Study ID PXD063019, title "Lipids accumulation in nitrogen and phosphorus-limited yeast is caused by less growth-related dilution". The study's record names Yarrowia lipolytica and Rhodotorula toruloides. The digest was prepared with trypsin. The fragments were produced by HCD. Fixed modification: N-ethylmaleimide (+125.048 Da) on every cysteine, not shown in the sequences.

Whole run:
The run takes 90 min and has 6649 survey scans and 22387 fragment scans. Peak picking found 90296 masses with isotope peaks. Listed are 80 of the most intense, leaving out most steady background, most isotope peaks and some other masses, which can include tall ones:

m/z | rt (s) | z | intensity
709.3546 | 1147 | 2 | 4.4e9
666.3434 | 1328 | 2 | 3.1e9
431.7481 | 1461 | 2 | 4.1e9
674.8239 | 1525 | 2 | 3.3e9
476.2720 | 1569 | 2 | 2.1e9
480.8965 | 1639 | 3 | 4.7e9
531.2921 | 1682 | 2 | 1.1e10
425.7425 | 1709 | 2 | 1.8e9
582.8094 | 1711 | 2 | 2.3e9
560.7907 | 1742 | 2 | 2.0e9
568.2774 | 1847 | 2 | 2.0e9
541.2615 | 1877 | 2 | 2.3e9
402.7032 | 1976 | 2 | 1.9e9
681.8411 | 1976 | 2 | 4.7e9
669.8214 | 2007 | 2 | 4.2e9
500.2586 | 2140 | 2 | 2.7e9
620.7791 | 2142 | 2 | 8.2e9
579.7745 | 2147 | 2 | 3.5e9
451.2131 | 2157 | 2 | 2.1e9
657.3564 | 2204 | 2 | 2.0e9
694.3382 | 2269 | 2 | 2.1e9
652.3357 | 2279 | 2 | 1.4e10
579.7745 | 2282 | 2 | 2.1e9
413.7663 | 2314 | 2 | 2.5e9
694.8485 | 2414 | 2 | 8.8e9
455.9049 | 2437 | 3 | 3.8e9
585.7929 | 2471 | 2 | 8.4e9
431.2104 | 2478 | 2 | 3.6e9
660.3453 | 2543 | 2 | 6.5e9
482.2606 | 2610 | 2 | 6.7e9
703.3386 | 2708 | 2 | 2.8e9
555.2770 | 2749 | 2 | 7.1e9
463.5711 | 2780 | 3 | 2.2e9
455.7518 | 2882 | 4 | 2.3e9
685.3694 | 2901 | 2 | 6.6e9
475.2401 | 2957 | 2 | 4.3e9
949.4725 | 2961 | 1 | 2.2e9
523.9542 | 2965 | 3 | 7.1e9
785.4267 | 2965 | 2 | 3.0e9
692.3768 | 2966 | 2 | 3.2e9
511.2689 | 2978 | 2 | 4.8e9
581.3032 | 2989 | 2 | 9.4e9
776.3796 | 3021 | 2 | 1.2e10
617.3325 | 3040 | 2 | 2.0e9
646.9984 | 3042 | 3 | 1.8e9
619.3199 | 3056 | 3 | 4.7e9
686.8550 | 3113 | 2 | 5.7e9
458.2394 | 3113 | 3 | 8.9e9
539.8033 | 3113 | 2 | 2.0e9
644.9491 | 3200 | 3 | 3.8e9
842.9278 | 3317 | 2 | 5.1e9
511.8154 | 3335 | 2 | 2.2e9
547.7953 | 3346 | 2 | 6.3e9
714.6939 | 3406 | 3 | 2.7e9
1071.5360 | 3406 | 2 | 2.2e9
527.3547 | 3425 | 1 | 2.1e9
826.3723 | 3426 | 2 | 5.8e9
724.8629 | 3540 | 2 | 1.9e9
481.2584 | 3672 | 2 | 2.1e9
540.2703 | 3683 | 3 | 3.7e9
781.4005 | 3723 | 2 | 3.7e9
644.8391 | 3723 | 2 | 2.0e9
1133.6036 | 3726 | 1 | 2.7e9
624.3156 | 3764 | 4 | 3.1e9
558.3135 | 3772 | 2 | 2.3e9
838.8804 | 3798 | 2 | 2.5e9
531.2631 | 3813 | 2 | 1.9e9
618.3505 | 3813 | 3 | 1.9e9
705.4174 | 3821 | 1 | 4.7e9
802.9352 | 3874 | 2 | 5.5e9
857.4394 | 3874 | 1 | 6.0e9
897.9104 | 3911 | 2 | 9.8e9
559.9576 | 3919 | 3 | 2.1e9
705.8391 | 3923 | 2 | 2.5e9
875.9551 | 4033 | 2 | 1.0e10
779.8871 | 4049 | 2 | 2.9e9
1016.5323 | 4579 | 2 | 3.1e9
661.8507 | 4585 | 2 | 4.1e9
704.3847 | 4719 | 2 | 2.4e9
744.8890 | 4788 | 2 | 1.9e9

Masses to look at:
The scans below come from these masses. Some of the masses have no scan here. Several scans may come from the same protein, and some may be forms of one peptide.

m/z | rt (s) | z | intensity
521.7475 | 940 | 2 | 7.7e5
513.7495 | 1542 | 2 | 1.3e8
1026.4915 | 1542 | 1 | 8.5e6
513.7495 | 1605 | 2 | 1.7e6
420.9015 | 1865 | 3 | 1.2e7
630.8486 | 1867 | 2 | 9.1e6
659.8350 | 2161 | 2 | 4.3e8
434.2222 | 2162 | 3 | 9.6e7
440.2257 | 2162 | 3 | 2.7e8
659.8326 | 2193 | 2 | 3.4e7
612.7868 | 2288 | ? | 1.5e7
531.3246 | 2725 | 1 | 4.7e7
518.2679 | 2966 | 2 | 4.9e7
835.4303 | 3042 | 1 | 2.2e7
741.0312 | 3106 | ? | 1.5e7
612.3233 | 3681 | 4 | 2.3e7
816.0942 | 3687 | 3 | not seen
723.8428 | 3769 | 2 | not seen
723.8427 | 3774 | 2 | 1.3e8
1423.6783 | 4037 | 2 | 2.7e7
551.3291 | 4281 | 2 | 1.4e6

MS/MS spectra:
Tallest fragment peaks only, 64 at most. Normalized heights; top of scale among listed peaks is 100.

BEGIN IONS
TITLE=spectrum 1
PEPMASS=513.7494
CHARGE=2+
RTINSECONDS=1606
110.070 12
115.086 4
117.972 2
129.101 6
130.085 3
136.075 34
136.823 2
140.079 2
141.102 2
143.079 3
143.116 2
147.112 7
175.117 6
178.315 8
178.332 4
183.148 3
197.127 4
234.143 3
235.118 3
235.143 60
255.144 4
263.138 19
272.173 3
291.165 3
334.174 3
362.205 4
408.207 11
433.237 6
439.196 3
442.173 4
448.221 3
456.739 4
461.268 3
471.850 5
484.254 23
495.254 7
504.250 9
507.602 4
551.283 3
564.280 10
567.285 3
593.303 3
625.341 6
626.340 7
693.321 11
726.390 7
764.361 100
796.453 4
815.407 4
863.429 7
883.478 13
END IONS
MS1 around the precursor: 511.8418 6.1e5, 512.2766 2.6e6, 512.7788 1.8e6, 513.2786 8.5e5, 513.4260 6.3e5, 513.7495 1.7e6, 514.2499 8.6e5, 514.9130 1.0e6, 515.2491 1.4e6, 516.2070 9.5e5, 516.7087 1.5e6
Rank 1: YVAEMAAGSK
Certainty: 99%
From: Fatty acid synthase subunit alpha (FGENESH: predicted gene_1.360, A0A0K3C4G6)
Assignments:
115.086 int AA-CO
129.101 y1-H2O+
130.085 y1-NH3+
136.075 immonium Y
143.079 int AA
147.112 y1+
234.143 y2+
235.143 a2+
263.138 b2+
291.165 y3+
334.174 b3+
362.205 y4+
433.237 y5+
564.280 y6+
693.321 y7+
764.361 y8+
863.429 y9+

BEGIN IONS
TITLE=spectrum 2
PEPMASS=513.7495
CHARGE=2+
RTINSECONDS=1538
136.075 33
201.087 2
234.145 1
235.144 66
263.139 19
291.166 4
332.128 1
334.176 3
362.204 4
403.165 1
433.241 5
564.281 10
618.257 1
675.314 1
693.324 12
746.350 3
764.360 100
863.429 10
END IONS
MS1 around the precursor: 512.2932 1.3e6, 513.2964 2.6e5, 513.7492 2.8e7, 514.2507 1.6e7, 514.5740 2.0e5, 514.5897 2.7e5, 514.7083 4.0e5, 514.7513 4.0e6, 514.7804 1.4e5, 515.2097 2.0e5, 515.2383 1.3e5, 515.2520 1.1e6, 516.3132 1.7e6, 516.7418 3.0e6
The same precursor as scan 1. The peaks in common include scan 1's y2+, y3+, y4+, y5+, y6+, y7+, y8+ and y9+.
Rank 1: YVAEMAAGSK
Certainty: 99%
From: Fatty acid synthase subunit alpha (FGENESH: predicted gene_1.360, A0A0K3C4G6)
Assignments:
136.075 immonium Y
201.087 int AE
234.145 y2+
235.144 a2+
263.139 b2+
291.166 y3+
332.128 int AEM
334.176 b3+
362.204 y4+
403.165 int AEMA
433.241 y5+
564.281 y6+
675.314 y7-H2O+
693.324 y7+
746.350 y8-H2O+
764.360 y8+
863.429 y9+

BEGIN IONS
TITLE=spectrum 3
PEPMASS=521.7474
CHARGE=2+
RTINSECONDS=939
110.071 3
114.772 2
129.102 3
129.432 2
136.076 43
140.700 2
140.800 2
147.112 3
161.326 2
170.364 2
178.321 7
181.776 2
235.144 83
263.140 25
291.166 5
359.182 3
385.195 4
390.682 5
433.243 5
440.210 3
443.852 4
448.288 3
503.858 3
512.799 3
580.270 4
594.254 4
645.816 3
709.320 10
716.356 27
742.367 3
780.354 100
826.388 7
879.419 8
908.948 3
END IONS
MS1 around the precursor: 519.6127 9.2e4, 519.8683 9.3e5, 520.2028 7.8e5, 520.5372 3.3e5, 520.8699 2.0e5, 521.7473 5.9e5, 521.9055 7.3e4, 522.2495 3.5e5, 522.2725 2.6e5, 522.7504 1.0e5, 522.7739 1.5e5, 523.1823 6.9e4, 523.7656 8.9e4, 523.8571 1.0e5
Compared with scan 2, this peptide measures about 16.00 Da heavier. Shared peaks include that scan's b2+, y3+ and y5+. Moved by the same mass: that scan's y6+ to 580.270, y7+ to 709.320, y8+ to 780.354, y9+ to 879.419.
Rank 1: YVAEM(ox)AAGSK
Certainty: 99%
From: Fatty acid synthase subunit alpha (FGENESH: predicted gene_1.360, A0A0K3C4G6)
Assignments:
129.102 y1-H2O+
136.076 immonium Y
147.112 y1+
235.144 a2+
263.140 b2+
291.166 y3+
390.682 y8++
433.243 y5+
440.210 y9++
580.270 y6+
709.320 y7+
716.356 y8-CH4SO+
780.354 y8+
879.419 y9+

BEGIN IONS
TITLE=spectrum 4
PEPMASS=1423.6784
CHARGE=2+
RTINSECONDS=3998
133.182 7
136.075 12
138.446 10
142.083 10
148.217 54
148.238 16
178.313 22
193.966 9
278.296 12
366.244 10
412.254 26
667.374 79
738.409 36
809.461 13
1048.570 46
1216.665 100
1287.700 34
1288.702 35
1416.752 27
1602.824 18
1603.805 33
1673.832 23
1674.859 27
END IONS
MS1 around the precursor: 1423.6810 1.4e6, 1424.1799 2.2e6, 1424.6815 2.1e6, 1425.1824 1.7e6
Rank 1: EIYYQFDDVAGEEAPAPAAAAPSAPAPK
Certainty: 90%
From: Fatty acid synthase subunit alpha (FGENESH: predicted gene_1.360, A0A0K3C4G6)
Assignments:
136.075 immonium Y
412.254 y4+
667.374 y7+
738.409 y8+
809.461 y9+
1048.570 y12+
1216.665 y14+
1287.700 y15+
1288.702 y15+ isotope
1416.752 y16+
1602.824 y18+
1673.832 y19+

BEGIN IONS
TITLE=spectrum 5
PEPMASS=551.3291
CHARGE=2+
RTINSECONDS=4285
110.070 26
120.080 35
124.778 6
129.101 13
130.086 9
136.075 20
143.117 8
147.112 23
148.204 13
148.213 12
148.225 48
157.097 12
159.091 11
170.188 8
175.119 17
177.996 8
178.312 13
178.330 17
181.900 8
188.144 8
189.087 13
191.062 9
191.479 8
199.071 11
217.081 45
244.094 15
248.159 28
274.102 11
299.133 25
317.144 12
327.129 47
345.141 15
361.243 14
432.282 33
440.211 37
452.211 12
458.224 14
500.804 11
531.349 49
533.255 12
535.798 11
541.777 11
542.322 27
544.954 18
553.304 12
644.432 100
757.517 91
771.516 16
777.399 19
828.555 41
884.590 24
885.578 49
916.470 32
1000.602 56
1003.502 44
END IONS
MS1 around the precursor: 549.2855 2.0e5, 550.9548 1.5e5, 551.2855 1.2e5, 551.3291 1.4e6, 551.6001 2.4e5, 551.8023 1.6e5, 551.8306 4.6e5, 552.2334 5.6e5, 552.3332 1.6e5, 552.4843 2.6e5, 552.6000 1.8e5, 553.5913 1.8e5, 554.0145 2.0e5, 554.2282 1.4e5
Rank 1: TDGALLVALTK
Certainty: 99%
From: Fatty acid synthase subunit alpha (FGENESH: predicted gene_1.360, A0A0K3C4G6)
Assignments:
129.101 y1-H2O+
130.086 y1-NH3+
147.112 y1+
189.087 a2+
199.071 b2-H2O+
217.081 b2+
244.094 int DGA
248.159 y2+
274.102 b3+
317.144 a4+
327.129 b4-H2O+
345.141 b4+
361.243 y3+
432.282 y4+
440.211 b5-H2O+
458.224 b5+
500.804 y10++
531.349 y5+
542.322 parent-H2O++
553.304 b6-H2O+
644.432 y6+
757.517 y7+
828.555 y8+
885.578 y9+
1000.602 y10+

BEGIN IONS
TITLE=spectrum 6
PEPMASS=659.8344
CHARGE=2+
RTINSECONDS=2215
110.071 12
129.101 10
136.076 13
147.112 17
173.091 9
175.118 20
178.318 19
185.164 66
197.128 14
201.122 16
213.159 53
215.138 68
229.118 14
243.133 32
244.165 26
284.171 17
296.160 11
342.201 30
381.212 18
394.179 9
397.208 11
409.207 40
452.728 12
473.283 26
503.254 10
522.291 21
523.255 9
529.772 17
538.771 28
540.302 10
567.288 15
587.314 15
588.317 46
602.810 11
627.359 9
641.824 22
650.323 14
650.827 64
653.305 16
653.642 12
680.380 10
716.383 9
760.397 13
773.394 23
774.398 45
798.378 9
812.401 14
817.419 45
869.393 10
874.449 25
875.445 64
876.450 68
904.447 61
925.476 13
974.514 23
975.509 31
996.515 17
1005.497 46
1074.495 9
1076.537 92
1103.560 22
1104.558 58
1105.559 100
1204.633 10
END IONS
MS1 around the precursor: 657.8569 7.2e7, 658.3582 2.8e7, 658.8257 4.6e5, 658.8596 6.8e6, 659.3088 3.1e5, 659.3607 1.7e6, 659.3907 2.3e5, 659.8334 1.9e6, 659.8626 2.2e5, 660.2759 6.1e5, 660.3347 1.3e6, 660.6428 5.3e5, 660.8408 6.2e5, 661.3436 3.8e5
Rank 1: EIATSGVTFEHK
Certainty: 99%
From: Fatty acid synthase subunit alpha (FGENESH: predicted gene_1.360, A0A0K3C4G6)
Assignments:
110.071 immonium H
129.101 y1-H2O+
147.112 y1+
215.138 a2+
243.133 b2+
284.171 y2+
296.160 b3-H2O+
397.208 b4-H2O+
409.207 y7++
452.728 y8++
503.254 y9++
529.772 y10-H2O++
538.771 y10++
650.827 parent-H2O++
760.397 y6+
817.419 y7+
904.447 y8+
1005.497 y9+
1076.537 y10+

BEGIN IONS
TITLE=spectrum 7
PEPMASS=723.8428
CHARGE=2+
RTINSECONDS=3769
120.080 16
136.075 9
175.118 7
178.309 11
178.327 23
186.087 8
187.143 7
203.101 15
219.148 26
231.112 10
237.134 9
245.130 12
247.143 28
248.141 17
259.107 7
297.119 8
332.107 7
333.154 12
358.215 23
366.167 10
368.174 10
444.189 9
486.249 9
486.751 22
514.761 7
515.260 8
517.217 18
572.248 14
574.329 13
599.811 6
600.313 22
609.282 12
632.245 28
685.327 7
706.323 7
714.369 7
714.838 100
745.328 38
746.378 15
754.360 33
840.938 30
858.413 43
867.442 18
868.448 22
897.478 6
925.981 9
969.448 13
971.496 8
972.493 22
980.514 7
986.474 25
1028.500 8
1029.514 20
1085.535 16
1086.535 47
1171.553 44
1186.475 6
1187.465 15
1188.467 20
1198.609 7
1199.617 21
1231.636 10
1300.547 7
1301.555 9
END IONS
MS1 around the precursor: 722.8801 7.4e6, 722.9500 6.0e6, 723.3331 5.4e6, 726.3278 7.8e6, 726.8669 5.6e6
Rank 1: QFGQQLLDNCR
Certainty: 99%
From: Fatty acid synthase subunit alpha (FGENESH: predicted gene_1.360, A0A0K3C4G6)
Assignments:
120.080 immonium F
175.118 y1+
248.141 a2+
259.107 b2-NH3+
333.154 b3+
444.189 b4-NH3+
517.217 y3+
572.248 b5-NH3+
632.245 y4+
685.327 b6-NH3+
714.838 parent-H2O++
745.328 y5+
858.413 y6+
969.448 y7-NH3+
986.474 y7+
1171.553 y9+

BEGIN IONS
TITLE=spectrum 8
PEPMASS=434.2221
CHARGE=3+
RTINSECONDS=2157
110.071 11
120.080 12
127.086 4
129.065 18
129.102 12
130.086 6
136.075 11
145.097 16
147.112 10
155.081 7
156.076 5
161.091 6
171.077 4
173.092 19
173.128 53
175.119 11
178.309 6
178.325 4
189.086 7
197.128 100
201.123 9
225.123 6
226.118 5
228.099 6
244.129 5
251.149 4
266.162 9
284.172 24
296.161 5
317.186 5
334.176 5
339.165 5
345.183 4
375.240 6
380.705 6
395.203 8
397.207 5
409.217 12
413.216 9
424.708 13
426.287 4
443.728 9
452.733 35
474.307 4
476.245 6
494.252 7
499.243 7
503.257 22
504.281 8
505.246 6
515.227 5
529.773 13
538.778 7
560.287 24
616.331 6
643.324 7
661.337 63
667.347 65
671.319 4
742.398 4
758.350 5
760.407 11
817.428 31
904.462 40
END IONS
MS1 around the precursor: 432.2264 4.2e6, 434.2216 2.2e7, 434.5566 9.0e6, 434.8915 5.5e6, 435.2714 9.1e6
Relative to scan 6, the neutral mass is about 18.01 Da lighter. The peaks in common include scan 6's y2+, y6+, y7+, y7++, y8+, y8++, y9++ and y10++. Moved by the same mass: scan 6's b2+ to 225.123.
Rank 1: (pyro)-EIATSGVTFEHK
Certainty: 70%
From: Fatty acid synthase subunit alpha (FGENESH: predicted gene_1.360, A0A0K3C4G6), if the peptide is right
Assignments:
110.071 immonium H
120.080 immonium F
129.102 y1-H2O+
130.086 y1-NH3+
145.097 int AT-CO
147.112 y1+
155.081 int AT-H2O
161.091 int TS-CO
171.077 int TS-H2O
173.092 int AT
173.128 int VT-CO
189.086 int TS
197.128 a2+
201.123 int VT
225.123 b2+
226.118 int SGV-H2O
244.129 int SGV
266.162 y2-H2O+
284.172 y2+
296.161 b3+
380.705 y6++
395.203 y3-H2O+
397.207 b4+
409.217 y7++
413.216 y3+
443.728 y8-H2O++
452.733 y8++
494.252 y9-H2O++
503.257 y9++
515.227 int TFEH
529.773 y10-H2O++
538.778 y10++
560.287 y4+
643.324 y5-H2O+
661.337 y5+
742.398 y6-H2O+
760.407 y6+
817.428 y7+
904.462 y8+

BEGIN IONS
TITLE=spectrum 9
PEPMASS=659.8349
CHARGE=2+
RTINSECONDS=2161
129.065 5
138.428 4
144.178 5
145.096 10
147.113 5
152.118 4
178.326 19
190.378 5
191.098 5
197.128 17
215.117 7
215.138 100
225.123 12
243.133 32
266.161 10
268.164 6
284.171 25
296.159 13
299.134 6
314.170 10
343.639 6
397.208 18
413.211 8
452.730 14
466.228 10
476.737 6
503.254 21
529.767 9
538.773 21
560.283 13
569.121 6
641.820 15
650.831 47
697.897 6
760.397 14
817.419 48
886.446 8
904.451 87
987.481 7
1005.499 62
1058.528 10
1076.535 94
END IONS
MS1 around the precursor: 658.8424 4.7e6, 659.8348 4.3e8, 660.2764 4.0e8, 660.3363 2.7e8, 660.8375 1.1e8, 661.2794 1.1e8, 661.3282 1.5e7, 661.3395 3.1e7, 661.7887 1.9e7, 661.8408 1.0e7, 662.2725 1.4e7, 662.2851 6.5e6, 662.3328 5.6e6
The same precursor as scan 6. Recurring here: that scan's y6+, y7+, y8+, y8++, y9+, y9++, y10+ and y10++.
Rank 1: EIATSGVTFEHK
Certainty: 99%
From: Fatty acid synthase subunit alpha (FGENESH: predicted gene_1.360, A0A0K3C4G6)
Assignments:
147.113 y1+
215.138 a2+
225.123 b2-H2O+
243.133 b2+
266.161 y2-H2O+
284.171 y2+
296.159 b3-H2O+
314.170 b3+
397.208 b4-H2O+
413.211 y3+
452.730 y8++
503.254 y9++
529.767 y10-H2O++
538.773 y10++
560.283 y4+
650.831 parent-H2O++
760.397 y6+
817.419 y7+
886.446 y8-H2O+
904.451 y8+
987.481 y9-H2O+
1005.499 y9+
1058.528 y10-H2O+
1076.535 y10+

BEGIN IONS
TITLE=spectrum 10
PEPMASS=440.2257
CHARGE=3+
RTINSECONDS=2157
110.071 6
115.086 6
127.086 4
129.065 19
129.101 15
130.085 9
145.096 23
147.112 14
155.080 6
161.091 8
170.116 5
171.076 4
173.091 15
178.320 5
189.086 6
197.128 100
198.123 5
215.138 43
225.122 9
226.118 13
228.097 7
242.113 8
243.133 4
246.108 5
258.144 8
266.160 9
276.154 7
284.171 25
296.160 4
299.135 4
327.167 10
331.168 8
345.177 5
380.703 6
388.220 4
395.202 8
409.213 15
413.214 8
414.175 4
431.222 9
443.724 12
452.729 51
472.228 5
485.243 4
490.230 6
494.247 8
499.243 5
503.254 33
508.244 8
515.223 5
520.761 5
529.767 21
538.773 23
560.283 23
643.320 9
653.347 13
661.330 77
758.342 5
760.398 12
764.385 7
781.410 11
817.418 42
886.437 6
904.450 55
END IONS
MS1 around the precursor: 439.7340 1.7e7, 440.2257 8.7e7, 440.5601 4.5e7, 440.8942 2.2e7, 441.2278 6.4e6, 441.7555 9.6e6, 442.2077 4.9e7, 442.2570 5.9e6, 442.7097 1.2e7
Same neutral mass as scan 9, in a different charge state and at about the same time. Recurring here: scan 9's y3+, y4+, y6+, y7+, y8+, y8++, y9++ and y10++.
Rank 1: EIATSGVTFEHK
Certainty: 99%
From: Fatty acid synthase subunit alpha (FGENESH: predicted gene_1.360, A0A0K3C4G6)
Assignments:
110.071 immonium H
129.101 y1-H2O+
130.085 y1-NH3+
145.096 int AT-CO
147.112 y1+
155.080 int AT-H2O
161.091 int TS-CO
171.076 int TS-H2O
173.091 int AT
189.086 int TS
215.138 a2+
225.122 b2-H2O+
228.097 int TSG-H2O
243.133 b2+
246.108 int TSG
258.144 int GVT
266.160 y2-H2O+
284.171 y2+
296.160 b3-H2O+
331.168 y5++
345.177 int TSGV
380.703 y6++
395.202 y3-H2O+
409.213 y7++
413.214 y3+
414.175 int FEH
443.724 y8-H2O++
452.729 y8++
494.247 y9-H2O++
503.254 y9++
515.223 int TFEH
529.767 y10-H2O++
538.773 y10++
560.283 y4+
643.320 y5-H2O+
661.330 y5+
760.398 y6+
817.418 y7+
886.437 y8-H2O+
904.450 y8+

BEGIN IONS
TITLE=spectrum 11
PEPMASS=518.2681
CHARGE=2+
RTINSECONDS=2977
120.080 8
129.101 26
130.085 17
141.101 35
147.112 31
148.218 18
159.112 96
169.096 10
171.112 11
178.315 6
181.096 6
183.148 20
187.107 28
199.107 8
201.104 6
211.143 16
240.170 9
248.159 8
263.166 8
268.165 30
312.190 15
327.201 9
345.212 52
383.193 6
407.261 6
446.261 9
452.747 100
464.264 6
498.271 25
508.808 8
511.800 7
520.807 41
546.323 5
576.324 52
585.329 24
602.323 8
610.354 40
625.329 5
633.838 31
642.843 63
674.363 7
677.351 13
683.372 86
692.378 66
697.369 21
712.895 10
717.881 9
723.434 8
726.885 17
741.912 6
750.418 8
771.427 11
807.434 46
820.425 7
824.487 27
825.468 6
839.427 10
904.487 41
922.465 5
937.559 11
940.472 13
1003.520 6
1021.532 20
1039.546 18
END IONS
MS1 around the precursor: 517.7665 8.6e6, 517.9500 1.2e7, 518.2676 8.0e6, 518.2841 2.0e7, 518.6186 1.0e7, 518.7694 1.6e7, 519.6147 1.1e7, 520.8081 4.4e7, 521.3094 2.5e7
Rank 1: MPGGFGLSAAK
Certainty: 99%
From: Fatty acid synthase subunit alpha (FGENESH: predicted gene_1.360, A0A0K3C4G6)
Assignments:
120.080 immonium F
129.101 y1-H2O+
130.085 y1-NH3+
147.112 y1+
201.104 a2+
452.747 y10++
546.323 y6+
750.418 y8+
807.434 y9+
904.487 y10+

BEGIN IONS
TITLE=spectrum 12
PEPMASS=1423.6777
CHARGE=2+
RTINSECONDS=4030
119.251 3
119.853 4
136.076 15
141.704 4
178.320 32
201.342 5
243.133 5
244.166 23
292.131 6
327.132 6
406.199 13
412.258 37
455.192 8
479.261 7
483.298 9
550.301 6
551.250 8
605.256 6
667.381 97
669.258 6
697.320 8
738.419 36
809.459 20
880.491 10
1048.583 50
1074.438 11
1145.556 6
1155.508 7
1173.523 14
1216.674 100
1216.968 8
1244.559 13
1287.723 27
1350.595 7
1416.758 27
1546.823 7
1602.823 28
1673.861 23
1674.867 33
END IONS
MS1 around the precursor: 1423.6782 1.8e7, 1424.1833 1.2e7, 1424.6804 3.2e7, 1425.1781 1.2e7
Same precursor as scan 4. Recurring here: that scan's y8+, y9+, y12+, y14+, y15+, y16+, y18+ and y19+.
Rank 1: EIYYQFDDVAGEEAPAPAAAAPSAPAPK
Certainty: 99%
From: Fatty acid synthase subunit alpha (FGENESH: predicted gene_1.360, A0A0K3C4G6)
Assignments:
136.076 immonium Y
243.133 b2+
244.166 y2+
292.131 int YQ
406.199 b3+
412.258 y4+
455.192 int YYQ
479.261 int PAPAAA
483.298 y5+
551.250 b4-H2O+
667.381 y7+
697.320 b5+
738.419 y8+
809.459 y9+
880.491 y10+
1048.583 y12+
1074.438 b8+
1155.508 b9-H2O+
1173.523 b9+
1216.674 y14+
1244.559 b10+
1287.723 y15+
1416.758 y16+
1602.823 y18+
1673.861 y19+
1674.867 y19+ isotope

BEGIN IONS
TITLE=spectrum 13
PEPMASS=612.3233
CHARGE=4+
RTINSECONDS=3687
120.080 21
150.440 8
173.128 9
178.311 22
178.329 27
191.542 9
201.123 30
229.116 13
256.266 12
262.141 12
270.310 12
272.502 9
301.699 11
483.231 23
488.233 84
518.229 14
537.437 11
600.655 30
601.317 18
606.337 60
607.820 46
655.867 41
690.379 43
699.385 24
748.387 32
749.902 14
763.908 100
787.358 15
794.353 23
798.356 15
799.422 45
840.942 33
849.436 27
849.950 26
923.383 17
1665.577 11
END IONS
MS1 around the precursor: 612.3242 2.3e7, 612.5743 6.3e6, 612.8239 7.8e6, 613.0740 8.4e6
Rank 1: RPSSQFLRPAAVSEATFLPEDK
Certainty: 90%
From: Fatty acid synthase subunit alpha (FGENESH: predicted gene_1.360, A0A0K3C4G6)
Assignments:
120.080 immonium F
262.141 y2+
488.233 y4+
601.317 y5+
606.337 b11++
607.820 parent-H2O++++
655.867 b12++
690.379 b13-H2O++
699.385 b13++
748.387 y6+
763.908 b14++
799.422 b15++
840.942 b16-H2O++
849.436 y7+
849.950 b16++

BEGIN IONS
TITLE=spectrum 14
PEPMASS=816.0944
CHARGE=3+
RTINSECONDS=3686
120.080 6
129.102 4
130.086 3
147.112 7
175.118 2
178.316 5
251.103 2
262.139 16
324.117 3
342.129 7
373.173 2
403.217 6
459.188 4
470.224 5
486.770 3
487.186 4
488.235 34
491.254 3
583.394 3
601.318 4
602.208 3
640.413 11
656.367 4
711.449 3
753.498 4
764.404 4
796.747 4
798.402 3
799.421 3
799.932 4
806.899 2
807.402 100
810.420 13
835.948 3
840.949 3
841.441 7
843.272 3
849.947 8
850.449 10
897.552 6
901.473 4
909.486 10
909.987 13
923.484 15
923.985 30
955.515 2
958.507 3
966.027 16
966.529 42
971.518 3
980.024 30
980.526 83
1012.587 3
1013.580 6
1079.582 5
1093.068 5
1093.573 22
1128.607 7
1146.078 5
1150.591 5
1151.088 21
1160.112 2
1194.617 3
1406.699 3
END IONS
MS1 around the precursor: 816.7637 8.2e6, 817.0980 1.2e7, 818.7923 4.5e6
The same neutral mass as scan 13, at another charge and at about the same time. Recurring here: that scan's b15++, b16++, y2+, y4+ and y5+.
Rank 1: RPSSQFLRPAAVSEATFLPEDK
Certainty: 90%
From: Fatty acid synthase subunit alpha (FGENESH: predicted gene_1.360, A0A0K3C4G6)
Assignments:
120.080 immonium F
129.102 y1-H2O+
130.086 y1-NH3+
147.112 y1+
262.139 y2+
324.117 int PED-H2O
342.129 int PED
373.173 y3-H2O+
470.224 y4-H2O+
486.770 b8++
488.235 y4+
601.318 y5+
799.421 b15++
807.402 y15-NH3++
810.420 parent-NH3+++
840.949 b16-H2O++
841.441 b16-NH3++
849.947 b16++
850.449 b16++ isotope
923.484 b17++
923.985 b17++ isotope
955.515 b8-NH3+
971.518 b18-NH3++
980.024 b18++
1093.068 b20++
1150.591 b21++
Likely co-fragmented peptide: QPDYDDGSIGPVLVR [z=2] - y1+ 175.118, y5+ 583.394, y6+ 640.413, y7+ 753.498, y9+ 897.552

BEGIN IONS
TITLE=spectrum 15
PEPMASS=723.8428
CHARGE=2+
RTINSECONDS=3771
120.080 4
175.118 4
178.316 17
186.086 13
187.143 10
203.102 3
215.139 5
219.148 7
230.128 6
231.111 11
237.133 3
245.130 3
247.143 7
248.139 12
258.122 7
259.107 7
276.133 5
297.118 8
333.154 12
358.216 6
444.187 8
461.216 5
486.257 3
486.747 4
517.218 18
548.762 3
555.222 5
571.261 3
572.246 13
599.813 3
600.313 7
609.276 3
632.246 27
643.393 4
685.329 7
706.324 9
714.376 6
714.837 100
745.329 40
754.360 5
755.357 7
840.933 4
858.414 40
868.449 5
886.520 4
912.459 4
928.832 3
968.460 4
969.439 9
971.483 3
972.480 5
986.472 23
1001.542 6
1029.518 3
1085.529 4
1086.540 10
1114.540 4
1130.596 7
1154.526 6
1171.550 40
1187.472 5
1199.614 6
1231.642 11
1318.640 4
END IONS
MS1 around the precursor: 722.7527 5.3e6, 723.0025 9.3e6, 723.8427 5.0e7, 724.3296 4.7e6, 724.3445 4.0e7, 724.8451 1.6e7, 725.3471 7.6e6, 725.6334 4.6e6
The same precursor as scan 7 and at about the same time. The peaks in common include scan 7's b3+, y1+, y3+, y4+, y5+, y6+, y7+ and y9+.
Rank 1: QFGQQLLDNCR
Certainty: 99%
From: Fatty acid synthase subunit alpha (FGENESH: predicted gene_1.360, A0A0K3C4G6)
Assignments:
120.080 immonium F
175.118 y1+
186.086 int GQ
248.139 a2+
258.122 b2-H2O+
259.107 b2-NH3+
276.133 b2+
333.154 b3+
444.187 b4-NH3+
461.216 b4+
517.218 y3+
548.762 y8-H2O++
571.261 b5-H2O+
572.246 b5-NH3+
632.246 y4+
685.329 b6-NH3+
714.837 parent-H2O++
745.329 y5+
858.414 y6+
912.459 b8-H2O+
968.460 y7-H2O+
969.439 y7-NH3+
986.472 y7+
1114.540 y8+
1154.526 y9-NH3+
1171.550 y9+

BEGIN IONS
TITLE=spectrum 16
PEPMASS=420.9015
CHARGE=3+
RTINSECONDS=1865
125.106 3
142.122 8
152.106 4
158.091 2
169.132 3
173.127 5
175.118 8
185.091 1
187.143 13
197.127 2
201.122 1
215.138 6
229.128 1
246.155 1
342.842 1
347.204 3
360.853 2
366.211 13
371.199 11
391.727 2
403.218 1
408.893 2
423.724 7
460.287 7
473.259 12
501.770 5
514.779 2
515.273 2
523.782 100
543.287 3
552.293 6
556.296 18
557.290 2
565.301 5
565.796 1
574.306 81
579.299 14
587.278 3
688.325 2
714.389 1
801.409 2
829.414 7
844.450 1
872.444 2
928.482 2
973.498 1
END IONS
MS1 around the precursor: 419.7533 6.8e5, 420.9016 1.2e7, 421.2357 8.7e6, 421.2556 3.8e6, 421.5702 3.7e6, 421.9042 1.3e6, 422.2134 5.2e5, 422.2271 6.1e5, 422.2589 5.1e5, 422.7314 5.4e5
Rank 1: LTTVDRDITAR
Certainty: 99%
From: Fatty acid synthase subunit alpha (FGENESH: predicted gene_1.360, A0A0K3C4G6)
Assignments:
158.091 y1-NH3+
173.127 int TV-CO
175.118 y1+
187.143 a2+
197.127 b2-H2O+
201.122 int TV
215.138 b2+
229.128 y2-NH3+
246.155 y2+
347.204 y3+
366.211 y6++
423.724 y7++
460.287 y4+
473.259 y8++
514.779 y9-H2O++
515.273 y9-NH3++
523.782 y9++
565.301 y10-H2O++
565.796 y10-NH3++
574.306 y10++
714.389 y6-NH3+
801.409 b7+
829.414 y7-NH3+
928.482 y8-NH3+

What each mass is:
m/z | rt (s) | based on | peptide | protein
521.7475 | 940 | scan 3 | YVAEM(ox)AAGSK | Fatty acid synthase subunit alpha (A0A0K3C4G6)
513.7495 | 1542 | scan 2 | YVAEMAAGSK | Fatty acid synthase subunit alpha (A0A0K3C4G6)
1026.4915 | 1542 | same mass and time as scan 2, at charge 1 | YVAEMAAGSK | Fatty acid synthase subunit alpha (A0A0K3C4G6)
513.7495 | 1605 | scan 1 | YVAEMAAGSK | Fatty acid synthase subunit alpha (A0A0K3C4G6)
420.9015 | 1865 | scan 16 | LTTVDRDITAR | Fatty acid synthase subunit alpha (A0A0K3C4G6)
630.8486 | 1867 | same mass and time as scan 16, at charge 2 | LTTVDRDITAR | Fatty acid synthase subunit alpha (A0A0K3C4G6)
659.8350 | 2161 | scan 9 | EIATSGVTFEHK | Fatty acid synthase subunit alpha (A0A0K3C4G6)
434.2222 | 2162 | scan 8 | (pyro)-EIATSGVTFEHK (uncertain) | Fatty acid synthase subunit alpha (A0A0K3C4G6), if the peptide is right
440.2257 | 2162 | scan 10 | EIATSGVTFEHK | Fatty acid synthase subunit alpha (A0A0K3C4G6)
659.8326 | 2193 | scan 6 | EIATSGVTFEHK | Fatty acid synthase subunit alpha (A0A0K3C4G6)
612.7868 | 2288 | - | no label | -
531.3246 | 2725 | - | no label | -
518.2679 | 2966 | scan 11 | MPGGFGLSAAK | Fatty acid synthase subunit alpha (A0A0K3C4G6)
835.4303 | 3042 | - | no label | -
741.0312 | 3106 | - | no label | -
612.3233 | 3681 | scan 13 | RPSSQFLRPAAVSEATFLPEDK | Fatty acid synthase subunit alpha (A0A0K3C4G6)
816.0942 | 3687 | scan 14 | RPSSQFLRPAAVSEATFLPEDK | Fatty acid synthase subunit alpha (A0A0K3C4G6)
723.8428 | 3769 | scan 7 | QFGQQLLDNCR | Fatty acid synthase subunit alpha (A0A0K3C4G6)
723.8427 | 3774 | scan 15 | QFGQQLLDNCR | Fatty acid synthase subunit alpha (A0A0K3C4G6)
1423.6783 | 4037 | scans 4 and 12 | EIYYQFDDVAGEEAPAPAAAAPSAPAPK | Fatty acid synthase subunit alpha (A0A0K3C4G6)
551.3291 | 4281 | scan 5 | TDGALLVALTK | Fatty acid synthase subunit alpha (A0A0K3C4G6)

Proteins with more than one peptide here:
- Scans 1, 2, 3, 4, 5, 6, 7, 9, 10, 11, 12, 13, 14, 15 and 16: 8 peptides of Fatty acid synthase subunit alpha (FGENESH: predicted gene_1.360, A0A0K3C4G6). These scans cover residues 973-1000, 1310-1320, 1334-1344, 1495-1505, 1541-1551, 1595-1604, 1669-1690 and 1720-1731 of its 2928 residues. Scan 8 may belong here too.